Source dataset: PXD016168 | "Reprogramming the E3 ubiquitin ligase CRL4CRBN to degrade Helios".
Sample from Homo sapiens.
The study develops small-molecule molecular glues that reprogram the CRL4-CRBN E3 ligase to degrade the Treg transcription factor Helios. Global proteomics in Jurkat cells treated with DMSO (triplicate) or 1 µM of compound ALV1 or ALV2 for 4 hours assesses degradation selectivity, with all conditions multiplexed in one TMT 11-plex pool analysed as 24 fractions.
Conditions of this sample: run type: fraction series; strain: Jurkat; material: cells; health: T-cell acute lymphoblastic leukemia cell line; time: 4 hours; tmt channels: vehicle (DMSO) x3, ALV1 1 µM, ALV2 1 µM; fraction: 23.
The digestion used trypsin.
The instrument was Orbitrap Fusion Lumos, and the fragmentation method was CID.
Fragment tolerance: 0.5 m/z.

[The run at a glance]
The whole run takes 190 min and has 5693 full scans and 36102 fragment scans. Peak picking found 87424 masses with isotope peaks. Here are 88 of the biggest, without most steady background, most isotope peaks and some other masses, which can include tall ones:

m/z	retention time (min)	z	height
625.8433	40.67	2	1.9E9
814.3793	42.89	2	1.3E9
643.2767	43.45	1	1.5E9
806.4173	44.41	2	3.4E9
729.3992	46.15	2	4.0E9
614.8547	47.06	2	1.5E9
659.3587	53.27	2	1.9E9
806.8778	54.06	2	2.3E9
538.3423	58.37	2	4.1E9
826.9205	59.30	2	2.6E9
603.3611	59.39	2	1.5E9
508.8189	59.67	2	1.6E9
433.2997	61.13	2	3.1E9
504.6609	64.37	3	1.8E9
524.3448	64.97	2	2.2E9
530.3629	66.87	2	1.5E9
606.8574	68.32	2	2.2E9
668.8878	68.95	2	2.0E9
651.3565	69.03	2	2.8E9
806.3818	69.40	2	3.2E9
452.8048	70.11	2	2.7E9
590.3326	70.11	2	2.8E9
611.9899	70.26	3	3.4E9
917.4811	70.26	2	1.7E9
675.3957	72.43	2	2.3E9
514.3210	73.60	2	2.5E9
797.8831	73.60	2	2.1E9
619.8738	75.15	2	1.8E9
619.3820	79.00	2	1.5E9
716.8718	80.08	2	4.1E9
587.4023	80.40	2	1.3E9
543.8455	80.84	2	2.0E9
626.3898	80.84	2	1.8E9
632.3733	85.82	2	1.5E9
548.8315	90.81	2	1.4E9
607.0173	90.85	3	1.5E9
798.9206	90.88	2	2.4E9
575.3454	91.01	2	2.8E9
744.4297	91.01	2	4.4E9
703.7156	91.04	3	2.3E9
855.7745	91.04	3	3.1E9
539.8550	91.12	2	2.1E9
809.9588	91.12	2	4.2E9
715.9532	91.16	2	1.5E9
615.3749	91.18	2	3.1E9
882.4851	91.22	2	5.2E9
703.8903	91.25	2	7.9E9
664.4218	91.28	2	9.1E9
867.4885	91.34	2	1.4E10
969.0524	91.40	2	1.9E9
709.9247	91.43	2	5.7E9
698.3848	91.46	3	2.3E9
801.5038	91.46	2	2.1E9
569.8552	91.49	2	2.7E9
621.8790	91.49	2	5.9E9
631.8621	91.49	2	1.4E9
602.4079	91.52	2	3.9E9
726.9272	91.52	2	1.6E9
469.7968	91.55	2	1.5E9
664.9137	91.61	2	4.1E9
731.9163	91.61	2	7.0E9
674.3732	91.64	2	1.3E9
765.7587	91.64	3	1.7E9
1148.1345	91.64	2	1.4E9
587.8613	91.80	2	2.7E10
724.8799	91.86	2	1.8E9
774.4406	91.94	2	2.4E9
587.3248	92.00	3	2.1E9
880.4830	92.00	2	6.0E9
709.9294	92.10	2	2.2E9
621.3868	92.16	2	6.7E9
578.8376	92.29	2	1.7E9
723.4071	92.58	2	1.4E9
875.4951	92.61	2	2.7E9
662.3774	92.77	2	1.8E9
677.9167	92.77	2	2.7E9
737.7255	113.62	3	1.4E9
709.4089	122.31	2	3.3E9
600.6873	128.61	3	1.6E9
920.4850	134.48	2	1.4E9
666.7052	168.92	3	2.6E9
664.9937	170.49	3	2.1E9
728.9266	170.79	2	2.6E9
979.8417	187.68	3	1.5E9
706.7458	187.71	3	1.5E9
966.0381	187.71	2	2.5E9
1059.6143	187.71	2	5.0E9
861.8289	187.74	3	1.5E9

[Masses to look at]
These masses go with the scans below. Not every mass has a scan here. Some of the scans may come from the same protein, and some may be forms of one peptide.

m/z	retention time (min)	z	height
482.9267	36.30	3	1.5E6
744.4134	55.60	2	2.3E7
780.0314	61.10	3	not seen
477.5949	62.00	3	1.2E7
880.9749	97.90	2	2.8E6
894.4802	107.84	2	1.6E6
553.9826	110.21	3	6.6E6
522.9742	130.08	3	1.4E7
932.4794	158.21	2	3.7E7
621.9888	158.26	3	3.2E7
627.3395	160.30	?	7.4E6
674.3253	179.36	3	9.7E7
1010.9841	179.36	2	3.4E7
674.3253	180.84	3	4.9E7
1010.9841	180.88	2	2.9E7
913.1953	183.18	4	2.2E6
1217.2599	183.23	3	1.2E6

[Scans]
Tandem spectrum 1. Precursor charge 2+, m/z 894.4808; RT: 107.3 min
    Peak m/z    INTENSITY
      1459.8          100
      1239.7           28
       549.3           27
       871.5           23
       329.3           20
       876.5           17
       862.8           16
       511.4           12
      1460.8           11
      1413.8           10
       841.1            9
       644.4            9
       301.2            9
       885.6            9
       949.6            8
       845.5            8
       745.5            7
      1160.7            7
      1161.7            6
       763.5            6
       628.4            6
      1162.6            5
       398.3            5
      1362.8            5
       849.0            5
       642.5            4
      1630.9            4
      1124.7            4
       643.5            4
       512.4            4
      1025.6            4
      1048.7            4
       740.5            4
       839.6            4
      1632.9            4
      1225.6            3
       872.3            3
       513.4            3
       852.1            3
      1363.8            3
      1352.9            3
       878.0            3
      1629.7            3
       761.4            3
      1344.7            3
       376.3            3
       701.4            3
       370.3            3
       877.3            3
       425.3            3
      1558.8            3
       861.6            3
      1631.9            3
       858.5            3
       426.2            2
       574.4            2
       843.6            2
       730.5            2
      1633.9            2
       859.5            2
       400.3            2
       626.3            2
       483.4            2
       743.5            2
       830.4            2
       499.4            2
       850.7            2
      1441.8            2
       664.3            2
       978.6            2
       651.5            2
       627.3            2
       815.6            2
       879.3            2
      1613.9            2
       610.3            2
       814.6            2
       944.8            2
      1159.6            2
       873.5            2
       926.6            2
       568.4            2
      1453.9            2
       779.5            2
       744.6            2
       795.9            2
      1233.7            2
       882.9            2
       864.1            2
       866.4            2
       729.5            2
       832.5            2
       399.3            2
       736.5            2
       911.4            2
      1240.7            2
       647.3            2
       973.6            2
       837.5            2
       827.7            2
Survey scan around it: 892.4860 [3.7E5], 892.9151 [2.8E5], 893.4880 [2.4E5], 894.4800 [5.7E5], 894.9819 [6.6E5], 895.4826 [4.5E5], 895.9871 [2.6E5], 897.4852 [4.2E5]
Top hit: [+229.1629]-VPT[+27.9949]ANVSVVDLTC[+57.0215]R 90%
Protein: Glyceraldehyde-3-phosphate dehydrogenase (GAPDH, P04406)
Ions assigned:
301.2 → a1
329.3 → b1
398.3 → a2
549.3 → y4
626.3 → b4
664.3 → y5
730.5 → y13^2
740.5 → b5
745.5 → y6-H2O
763.5 → y6
839.6 → b6
845.5 → y7-NH3
885.6 → p-H2O^2
926.6 → b7
949.6 → y8
1025.6 → b8
1048.7 → y9
1124.7 → b9
1239.7 → b10
1240.7 → b10 iso1
1344.7 → y12-H2O
1352.9 → b11
1362.8 → y12
1363.8 → y12 iso1
1441.8 → y13-H2O
1453.9 → b12
1459.8 → y13
1460.8 → y13 iso1
1613.9 → b13

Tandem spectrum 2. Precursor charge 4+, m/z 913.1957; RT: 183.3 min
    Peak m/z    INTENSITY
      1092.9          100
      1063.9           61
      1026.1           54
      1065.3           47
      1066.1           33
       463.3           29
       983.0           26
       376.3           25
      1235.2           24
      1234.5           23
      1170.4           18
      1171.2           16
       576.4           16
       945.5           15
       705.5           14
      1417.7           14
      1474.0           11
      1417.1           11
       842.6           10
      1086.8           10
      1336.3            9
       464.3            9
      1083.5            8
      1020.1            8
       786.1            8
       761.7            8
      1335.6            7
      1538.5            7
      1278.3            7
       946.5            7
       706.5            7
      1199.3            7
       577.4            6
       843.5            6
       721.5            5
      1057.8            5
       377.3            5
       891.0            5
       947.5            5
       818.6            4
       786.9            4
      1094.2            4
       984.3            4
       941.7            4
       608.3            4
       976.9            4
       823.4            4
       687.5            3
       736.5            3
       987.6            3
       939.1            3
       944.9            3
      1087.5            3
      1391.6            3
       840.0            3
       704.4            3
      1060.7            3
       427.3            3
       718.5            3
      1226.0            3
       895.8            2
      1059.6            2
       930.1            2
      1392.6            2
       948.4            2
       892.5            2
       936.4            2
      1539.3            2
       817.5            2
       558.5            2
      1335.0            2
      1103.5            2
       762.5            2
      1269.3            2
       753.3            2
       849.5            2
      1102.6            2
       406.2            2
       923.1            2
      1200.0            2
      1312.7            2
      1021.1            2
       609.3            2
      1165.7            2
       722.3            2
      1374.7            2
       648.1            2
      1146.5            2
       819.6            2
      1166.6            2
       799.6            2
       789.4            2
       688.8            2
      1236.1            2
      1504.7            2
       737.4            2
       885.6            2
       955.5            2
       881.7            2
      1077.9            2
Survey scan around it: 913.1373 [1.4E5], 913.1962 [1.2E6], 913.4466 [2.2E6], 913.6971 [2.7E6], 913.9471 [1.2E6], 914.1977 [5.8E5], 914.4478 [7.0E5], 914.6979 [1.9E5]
Top hit: [+229.1629]-AC[+57.0215]GTVADC[+57.0215]TFEELC[+57.0215]ERPLGASDYLELSK[+229.1629] 99%
Protein: AFG1-like ATPase (AFG1L, Q8WV93)
Ions assigned:
376.3 → y1
377.3 → y1 iso1
463.3 → y2
464.3 → y2 iso1
558.5 → y3-H2O
576.4 → y3
577.4 → y3 iso1
687.5 → y4-H2O
705.5 → y4
706.5 → y4 iso1
718.5 → b5
818.6 → y5
819.6 → y5 iso1
842.6 → b13^2
1063.9 → y26^3
1065.3 → b16^2
1170.4 → b18^2
1234.5 → b20^2 or y19-H2O^2
1417.1 → b23^2

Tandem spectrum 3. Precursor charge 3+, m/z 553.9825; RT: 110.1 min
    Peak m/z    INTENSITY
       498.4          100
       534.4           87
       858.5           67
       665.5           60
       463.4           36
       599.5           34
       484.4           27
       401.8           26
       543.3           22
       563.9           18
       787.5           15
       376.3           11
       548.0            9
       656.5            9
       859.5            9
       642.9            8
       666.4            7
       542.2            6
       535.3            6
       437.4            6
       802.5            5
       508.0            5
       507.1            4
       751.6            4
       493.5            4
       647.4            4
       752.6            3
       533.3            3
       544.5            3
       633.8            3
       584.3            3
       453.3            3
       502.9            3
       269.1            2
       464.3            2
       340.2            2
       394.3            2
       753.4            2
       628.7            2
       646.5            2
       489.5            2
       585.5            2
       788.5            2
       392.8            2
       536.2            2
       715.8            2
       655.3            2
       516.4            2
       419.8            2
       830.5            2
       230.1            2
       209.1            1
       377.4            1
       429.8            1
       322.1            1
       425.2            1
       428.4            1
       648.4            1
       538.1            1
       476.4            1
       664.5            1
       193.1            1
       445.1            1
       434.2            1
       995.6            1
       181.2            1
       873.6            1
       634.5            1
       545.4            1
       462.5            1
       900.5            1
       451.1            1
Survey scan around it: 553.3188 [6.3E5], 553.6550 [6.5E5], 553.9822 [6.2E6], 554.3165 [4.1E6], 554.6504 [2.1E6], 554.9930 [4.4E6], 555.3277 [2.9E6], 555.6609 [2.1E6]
Top hit: [+229.1629]-VVDLMAHMASK[+229.1629] 99%
Protein: Glyceraldehyde-3-phosphate dehydrogenase (GAPDH, P04406)
Ions assigned:
376.3 → y1
377.4 → y1 iso1
394.3 → b5^2
401.8 → y5^2
437.4 → y6^2
463.4 → y2
464.3 → y2 iso1
498.4 → b7^2
502.9 → y7^2
534.4 → y3
535.3 → y3 iso1
543.3 → b3
544.5 → b3 iso1
548.0 → p-H2O^3
563.9 → b8^2
599.5 → b9^2
633.8 → b10-H2O^2
642.9 → b10^2
647.4 → y4-H2O
648.4 → y4-H2O iso1
656.5 → b4
665.5 → y4
787.5 → b5
788.5 → b5 iso1
802.5 → y5
858.5 → b6
859.5 → b6 iso1

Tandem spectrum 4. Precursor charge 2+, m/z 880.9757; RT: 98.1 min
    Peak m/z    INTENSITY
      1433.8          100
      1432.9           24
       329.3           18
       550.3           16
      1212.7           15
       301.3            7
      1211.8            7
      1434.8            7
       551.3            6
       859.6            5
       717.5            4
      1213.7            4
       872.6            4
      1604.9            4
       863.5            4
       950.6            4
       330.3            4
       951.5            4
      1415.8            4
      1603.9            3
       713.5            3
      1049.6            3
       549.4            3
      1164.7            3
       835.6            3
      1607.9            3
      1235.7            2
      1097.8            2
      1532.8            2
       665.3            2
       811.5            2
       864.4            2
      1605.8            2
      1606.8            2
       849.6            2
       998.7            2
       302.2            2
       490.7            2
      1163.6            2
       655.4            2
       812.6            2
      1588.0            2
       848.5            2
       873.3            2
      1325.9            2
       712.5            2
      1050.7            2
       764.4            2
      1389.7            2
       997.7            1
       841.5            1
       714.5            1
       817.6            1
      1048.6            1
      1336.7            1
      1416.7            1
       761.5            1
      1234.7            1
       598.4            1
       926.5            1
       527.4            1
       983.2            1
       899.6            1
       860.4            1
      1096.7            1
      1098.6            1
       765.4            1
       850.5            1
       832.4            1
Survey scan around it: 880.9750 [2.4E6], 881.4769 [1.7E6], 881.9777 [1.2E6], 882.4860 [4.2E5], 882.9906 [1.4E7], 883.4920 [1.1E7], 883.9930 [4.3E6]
Compared with scan 1, the neutral mass is about 27.01 Da lighter. The peaks in common include scan 1's b1 and y4. Shifted by that mass: that scan's b5 to 713.5, b9 to 1097.8, b10 to 1212.7, b11 to 1325.9, y13 to 1432.9.
Top hit: [+229.1629]-VPTAN[+0.9840]VSVVDLTC[+57.0215]R 50%
Protein: Glyceraldehyde-3-phosphate dehydrogenase (GAPDH, P04406), if the peptide is right
Ions assigned:
301.3 → a1
329.3 → b1
549.4 → y4
713.5 → b5
714.5 → b5 iso1
1097.8 → b9
1098.6 → b9 iso1
1212.7 → b10
1213.7 → b10 iso1
1325.9 → b11
1415.8 → y13-NH3
1416.7 → y13-NH3 iso1
1432.9 → y13

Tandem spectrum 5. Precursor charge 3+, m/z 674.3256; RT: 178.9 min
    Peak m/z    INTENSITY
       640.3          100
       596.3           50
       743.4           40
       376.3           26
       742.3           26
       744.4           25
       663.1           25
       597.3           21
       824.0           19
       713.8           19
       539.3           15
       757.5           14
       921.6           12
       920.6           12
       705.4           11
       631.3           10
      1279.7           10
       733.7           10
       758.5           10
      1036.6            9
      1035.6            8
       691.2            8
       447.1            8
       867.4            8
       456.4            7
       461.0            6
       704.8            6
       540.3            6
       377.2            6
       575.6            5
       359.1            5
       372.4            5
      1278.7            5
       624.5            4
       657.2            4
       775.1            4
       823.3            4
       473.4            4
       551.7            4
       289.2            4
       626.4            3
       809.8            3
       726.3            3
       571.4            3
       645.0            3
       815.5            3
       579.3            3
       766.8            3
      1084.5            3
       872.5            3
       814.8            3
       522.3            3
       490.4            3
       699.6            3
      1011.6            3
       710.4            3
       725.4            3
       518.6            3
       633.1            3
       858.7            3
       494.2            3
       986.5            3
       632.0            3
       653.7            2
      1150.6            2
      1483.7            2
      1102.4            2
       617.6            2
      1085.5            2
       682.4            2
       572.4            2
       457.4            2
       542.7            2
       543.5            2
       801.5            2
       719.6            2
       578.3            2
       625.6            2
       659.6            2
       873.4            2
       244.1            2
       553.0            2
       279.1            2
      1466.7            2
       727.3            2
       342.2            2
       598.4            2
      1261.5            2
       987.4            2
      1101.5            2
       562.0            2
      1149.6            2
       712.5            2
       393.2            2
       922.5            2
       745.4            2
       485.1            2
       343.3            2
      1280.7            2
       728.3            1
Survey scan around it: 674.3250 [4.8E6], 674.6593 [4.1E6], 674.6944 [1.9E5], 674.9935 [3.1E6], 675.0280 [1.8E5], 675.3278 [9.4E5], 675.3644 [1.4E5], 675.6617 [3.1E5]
Top hit: [+229.1629]-LIS[+27.9949]WYDNEFGYSNR 85%
Protein: Glyceraldehyde-3-phosphate dehydrogenase (GAPDH, P04406)
Ions assigned:
289.2 → y2
376.3 → y3
377.2 → y3 iso1
456.4 → b2
457.4 → b2 iso1
522.3 → y4-NH3
539.3 → y4
540.3 → y4 iso1
571.4 → b3
578.3 → y5-H2O
579.3 → y5-NH3
596.3 → y5
597.3 → y5 iso1
631.3 → b8-H2O^2 or b8-NH3^2
633.1 → y10^2
640.3 → b8^2
713.8 → b9^2
725.4 → y6-H2O
742.3 → b10^2
743.4 → y6
744.4 → y6 iso1
757.5 → b4
872.5 → y7
873.4 → y7 iso1
920.6 → b5
986.5 → y8
987.4 → y8 iso1
1035.6 → b6
1084.5 → y9-NH3
1085.5 → y9-NH3 iso1
1101.5 → y9
1149.6 → b7
1278.7 → b8

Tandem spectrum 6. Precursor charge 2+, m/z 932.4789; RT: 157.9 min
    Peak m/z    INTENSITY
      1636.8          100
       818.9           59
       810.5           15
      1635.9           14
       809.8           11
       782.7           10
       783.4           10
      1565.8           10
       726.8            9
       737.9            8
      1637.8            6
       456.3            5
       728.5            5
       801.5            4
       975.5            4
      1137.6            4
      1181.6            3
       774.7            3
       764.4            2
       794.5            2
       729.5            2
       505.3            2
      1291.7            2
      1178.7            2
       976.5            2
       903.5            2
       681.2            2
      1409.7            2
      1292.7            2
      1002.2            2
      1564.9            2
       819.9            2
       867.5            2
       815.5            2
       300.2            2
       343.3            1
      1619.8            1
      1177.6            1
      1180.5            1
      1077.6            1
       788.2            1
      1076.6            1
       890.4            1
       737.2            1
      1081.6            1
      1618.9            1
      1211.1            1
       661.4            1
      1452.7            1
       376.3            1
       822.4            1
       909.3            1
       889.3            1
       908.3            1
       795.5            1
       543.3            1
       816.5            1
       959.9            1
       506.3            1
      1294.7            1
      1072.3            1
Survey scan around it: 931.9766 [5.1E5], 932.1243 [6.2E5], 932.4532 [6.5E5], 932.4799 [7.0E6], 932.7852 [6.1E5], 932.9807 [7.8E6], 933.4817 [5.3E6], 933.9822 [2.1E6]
Top hit: [+229.1629]-IISNASC[+57.0215]TTNC[+57.0215]LAPL 90%
Protein: Glyceraldehyde-3-phosphate dehydrogenase (GAPDH, P04406)
Ions assigned:
300.2 → y3
456.3 → b2
728.5 → b5
729.5 → b5 iso1
975.5 → b7
976.5 → b7 iso1
1076.6 → b8
1177.6 → b9
1291.7 → b10
1292.7 → b10 iso1
1635.9 → b13

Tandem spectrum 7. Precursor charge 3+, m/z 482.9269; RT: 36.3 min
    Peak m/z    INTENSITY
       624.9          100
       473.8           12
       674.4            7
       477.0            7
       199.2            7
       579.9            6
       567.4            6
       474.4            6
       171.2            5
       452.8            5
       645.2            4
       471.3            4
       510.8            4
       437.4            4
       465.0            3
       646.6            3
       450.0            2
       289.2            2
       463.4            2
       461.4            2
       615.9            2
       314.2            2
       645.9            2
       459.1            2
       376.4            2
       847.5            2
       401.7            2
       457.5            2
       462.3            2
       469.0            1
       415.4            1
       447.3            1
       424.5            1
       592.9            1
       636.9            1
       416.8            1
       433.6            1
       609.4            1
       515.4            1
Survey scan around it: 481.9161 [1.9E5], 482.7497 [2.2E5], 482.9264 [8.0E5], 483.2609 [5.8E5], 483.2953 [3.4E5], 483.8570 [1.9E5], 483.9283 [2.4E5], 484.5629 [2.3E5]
Relative to scan 3, this peptide measures about 213.17 Da lighter. Shared peaks include scan 3's y2 and y6^2. Moved by the same mass: that scan's b6 to 645.2.
Top hit: VVDLM[+15.9949]AHMASK[+229.1629] 98%
Protein: Glyceraldehyde-3-phosphate dehydrogenase (GAPDH, P04406)
Ions assigned:
171.2 → a2
199.2 → b2
437.4 → y6^2
450.0 → y10^3
463.4 → y2
477.0 → p-H2O^3
510.8 → y7^2
567.4 → y8^2
624.9 → y9^2
645.2 → b6
674.4 → y10^2

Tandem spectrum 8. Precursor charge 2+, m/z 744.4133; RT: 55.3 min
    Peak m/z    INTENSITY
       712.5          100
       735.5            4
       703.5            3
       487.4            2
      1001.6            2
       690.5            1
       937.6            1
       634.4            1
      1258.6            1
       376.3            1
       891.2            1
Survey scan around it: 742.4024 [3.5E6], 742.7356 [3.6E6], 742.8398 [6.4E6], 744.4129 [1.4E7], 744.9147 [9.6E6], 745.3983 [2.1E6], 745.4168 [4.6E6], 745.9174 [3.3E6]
Top hit: [+229.1629]-TGVFTTM[+15.9949]EK[+229.1629] 90%
Protein: Glyceraldehyde-3-phosphate dehydrogenase (GAPDH, P04406)
Ions assigned:
376.3 → y1
1001.6 → y6

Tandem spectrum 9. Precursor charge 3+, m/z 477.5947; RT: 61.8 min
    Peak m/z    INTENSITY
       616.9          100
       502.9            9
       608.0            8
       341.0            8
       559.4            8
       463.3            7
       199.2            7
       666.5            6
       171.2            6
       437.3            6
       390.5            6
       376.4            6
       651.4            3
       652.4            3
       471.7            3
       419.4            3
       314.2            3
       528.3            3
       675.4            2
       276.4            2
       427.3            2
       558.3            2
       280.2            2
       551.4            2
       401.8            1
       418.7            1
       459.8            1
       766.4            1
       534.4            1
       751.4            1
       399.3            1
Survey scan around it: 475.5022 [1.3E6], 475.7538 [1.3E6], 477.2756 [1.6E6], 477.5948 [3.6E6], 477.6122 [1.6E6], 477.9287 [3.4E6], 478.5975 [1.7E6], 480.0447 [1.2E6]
Relative to scan 3, the neutral mass is about 229.16 Da lighter. The peaks in common include that scan's y1, y2, y6^2 and y7^2. Moved by the same mass, divided by the ion's charge: that scan's b3 to 314.2, b4 to 427.3, b5 to 558.3, b10^2 to 528.3.
Top hit: VVDLMAHMASK[+229.1629] 99%
Protein: Glyceraldehyde-3-phosphate dehydrogenase (GAPDH, P04406)
Ions assigned:
171.2 → a2
199.2 → b2
314.2 → b3
376.4 → y1
427.3 → b4
437.3 → y6^2
463.3 → y2
471.7 → p-H2O^3
502.9 → y7^2
528.3 → b10^2
558.3 → b5
559.4 → y8^2
608.0 → y9-H2O^2
616.9 → y9^2
666.5 → y10^2
766.4 → b7

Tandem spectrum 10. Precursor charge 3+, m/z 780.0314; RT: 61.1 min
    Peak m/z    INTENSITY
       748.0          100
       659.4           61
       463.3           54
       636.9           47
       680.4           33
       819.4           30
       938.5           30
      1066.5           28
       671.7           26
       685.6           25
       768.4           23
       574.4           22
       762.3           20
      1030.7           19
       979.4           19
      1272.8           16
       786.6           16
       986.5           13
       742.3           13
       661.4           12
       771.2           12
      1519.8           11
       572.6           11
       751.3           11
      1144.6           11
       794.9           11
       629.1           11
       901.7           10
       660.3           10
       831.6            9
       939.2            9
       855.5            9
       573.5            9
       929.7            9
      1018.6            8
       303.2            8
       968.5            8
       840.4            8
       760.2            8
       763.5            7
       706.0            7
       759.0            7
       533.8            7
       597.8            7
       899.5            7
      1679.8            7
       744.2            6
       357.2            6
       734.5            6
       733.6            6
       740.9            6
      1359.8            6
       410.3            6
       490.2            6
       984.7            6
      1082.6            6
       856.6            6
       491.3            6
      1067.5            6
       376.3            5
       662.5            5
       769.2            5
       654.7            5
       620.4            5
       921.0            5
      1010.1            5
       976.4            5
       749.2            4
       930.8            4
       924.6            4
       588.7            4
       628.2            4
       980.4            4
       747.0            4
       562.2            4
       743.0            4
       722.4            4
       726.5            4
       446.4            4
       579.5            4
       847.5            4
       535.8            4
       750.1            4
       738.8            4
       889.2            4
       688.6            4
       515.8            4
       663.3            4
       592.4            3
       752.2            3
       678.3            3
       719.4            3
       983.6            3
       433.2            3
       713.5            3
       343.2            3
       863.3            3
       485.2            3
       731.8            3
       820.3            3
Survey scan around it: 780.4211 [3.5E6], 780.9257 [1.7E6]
Top hit: [+229.1629]-ITQLTDENQSC[+57.0215]C[+57.0215]PVC[+57.0215]QR 99%
Protein: DNA repair protein RAD50 (RAD50, Q92878)
Ions assigned:
303.2 → y2
410.3 → y6^2
463.3 → y3
533.8 → y8^2
572.6 → b3
597.8 → y9^2
636.9 → b9^2
659.4 → y5
660.3 → y5 iso1
671.7 → b10-H2O^2
680.4 → b10^2
685.6 → b4
719.4 → y11^2
751.3 → b11-H2O^2
786.6 → b5
819.4 → y6
820.3 → y6 iso1
831.6 → b12-H2O^2
840.4 → b12^2
901.7 → b6
929.7 → b14-H2O^2
938.5 → b14^2
979.4 → y7
980.4 → y7 iso1
1018.6 → b15^2
1030.7 → b7
1066.5 → y8
1067.5 → y8 iso1
1082.6 → b16^2
1144.6 → b8
1272.8 → b9
1359.8 → b10
1519.8 → b11
1679.8 → b12

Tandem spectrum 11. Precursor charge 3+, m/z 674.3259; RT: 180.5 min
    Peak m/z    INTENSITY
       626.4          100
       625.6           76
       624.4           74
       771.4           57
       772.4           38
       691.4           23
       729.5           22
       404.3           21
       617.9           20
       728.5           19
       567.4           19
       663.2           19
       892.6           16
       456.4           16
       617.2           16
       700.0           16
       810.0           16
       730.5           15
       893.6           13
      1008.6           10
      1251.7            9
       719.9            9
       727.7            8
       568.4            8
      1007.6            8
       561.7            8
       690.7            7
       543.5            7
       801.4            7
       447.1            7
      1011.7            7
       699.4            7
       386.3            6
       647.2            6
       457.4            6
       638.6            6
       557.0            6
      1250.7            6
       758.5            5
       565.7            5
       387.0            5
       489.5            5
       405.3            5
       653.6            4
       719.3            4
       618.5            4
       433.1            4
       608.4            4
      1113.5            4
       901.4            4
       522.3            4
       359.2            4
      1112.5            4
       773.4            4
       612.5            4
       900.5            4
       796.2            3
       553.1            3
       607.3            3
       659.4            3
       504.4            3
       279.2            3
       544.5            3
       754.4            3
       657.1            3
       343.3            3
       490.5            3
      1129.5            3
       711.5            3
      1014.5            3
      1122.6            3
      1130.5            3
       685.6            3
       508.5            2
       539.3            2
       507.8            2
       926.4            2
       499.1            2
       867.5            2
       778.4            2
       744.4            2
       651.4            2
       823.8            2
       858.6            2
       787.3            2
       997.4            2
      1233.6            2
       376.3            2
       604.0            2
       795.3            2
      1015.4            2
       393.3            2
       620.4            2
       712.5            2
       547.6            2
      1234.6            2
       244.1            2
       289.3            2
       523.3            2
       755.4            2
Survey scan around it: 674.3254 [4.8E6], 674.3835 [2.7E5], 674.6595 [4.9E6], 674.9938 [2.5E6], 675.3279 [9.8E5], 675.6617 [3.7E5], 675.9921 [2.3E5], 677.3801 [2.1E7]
Top hit: [+229.1629]-LISWYDNEFGYS[+27.9949]NR 85%
Protein: Glyceraldehyde-3-phosphate dehydrogenase (GAPDH, P04406)
Ions assigned:
289.3 → y2
343.3 → b1
404.3 → y3
405.3 → y3 iso1
456.4 → b2
457.4 → b2 iso1
507.8 → y8^2
543.5 → b3
544.5 → b3 iso1
567.4 → y4
568.4 → y4 iso1
607.3 → y5-NH3
624.4 → y5
625.6 → b8^2
711.5 → b4-H2O
727.7 → b10^2
729.5 → b4
754.4 → y6-NH3
771.4 → y6
892.6 → b5
900.5 → y7
1007.6 → b6
1014.5 → y8
1015.4 → y8 iso1
1129.5 → y9
1250.7 → b8

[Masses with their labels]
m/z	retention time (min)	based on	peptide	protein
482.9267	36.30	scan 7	VVDLM[+15.9949]AHMASK[+229.1629]	GAPDH
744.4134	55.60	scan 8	[+229.1629]-TGVFTTM[+15.9949]EK[+229.1629]	GAPDH
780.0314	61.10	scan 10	[+229.1629]-ITQLTDENQSC[+57.0215]C[+57.0215]PVC[+57.0215]QR	RAD50
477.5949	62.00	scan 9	VVDLMAHMASK[+229.1629]	GAPDH
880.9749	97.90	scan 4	[+229.1629]-VPTAN[+0.9840]VSVVDLTC[+57.0215]R (uncertain)	GAPDH, if the peptide is right
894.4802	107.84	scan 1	[+229.1629]-VPT[+27.9949]ANVSVVDLTC[+57.0215]R	GAPDH
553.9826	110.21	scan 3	[+229.1629]-VVDLMAHMASK[+229.1629]	GAPDH
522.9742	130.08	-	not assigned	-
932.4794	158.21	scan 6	[+229.1629]-IISNASC[+57.0215]TTNC[+57.0215]LAPL	GAPDH
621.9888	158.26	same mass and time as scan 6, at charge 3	[+229.1629]-IISNASC[+57.0215]TTNC[+57.0215]LAPL	GAPDH
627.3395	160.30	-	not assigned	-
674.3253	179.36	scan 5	[+229.1629]-LIS[+27.9949]WYDNEFGYSNR	GAPDH
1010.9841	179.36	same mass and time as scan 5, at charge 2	[+229.1629]-LIS[+27.9949]WYDNEFGYSNR	GAPDH
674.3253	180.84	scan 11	[+229.1629]-LISWYDNEFGYS[+27.9949]NR	GAPDH
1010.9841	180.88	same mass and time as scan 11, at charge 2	[+229.1629]-LISWYDNEFGYS[+27.9949]NR	GAPDH
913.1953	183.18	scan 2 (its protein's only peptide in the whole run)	[+229.1629]-AC[+57.0215]GTVADC[+57.0215]TFEELC[+57.0215]ERPLGASDYLELSK[+229.1629]	AFG1L (rests on one peptide)
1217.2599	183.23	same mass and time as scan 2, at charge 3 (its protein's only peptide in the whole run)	[+229.1629]-AC[+57.0215]GTVADC[+57.0215]TFEELC[+57.0215]ERPLGASDYLELSK[+229.1629]	AFG1L (rests on one peptide)

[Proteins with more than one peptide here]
- Scans 1, 3, 5, 6, 7, 8, 9 and 11: 5 peptides of Glyceraldehyde-3-phosphate dehydrogenase (GAPDH, P04406). These scans cover residues 99-107, 146-160, 235-248 and 310-334 of its 335 residues. Scan 4 may belong here too.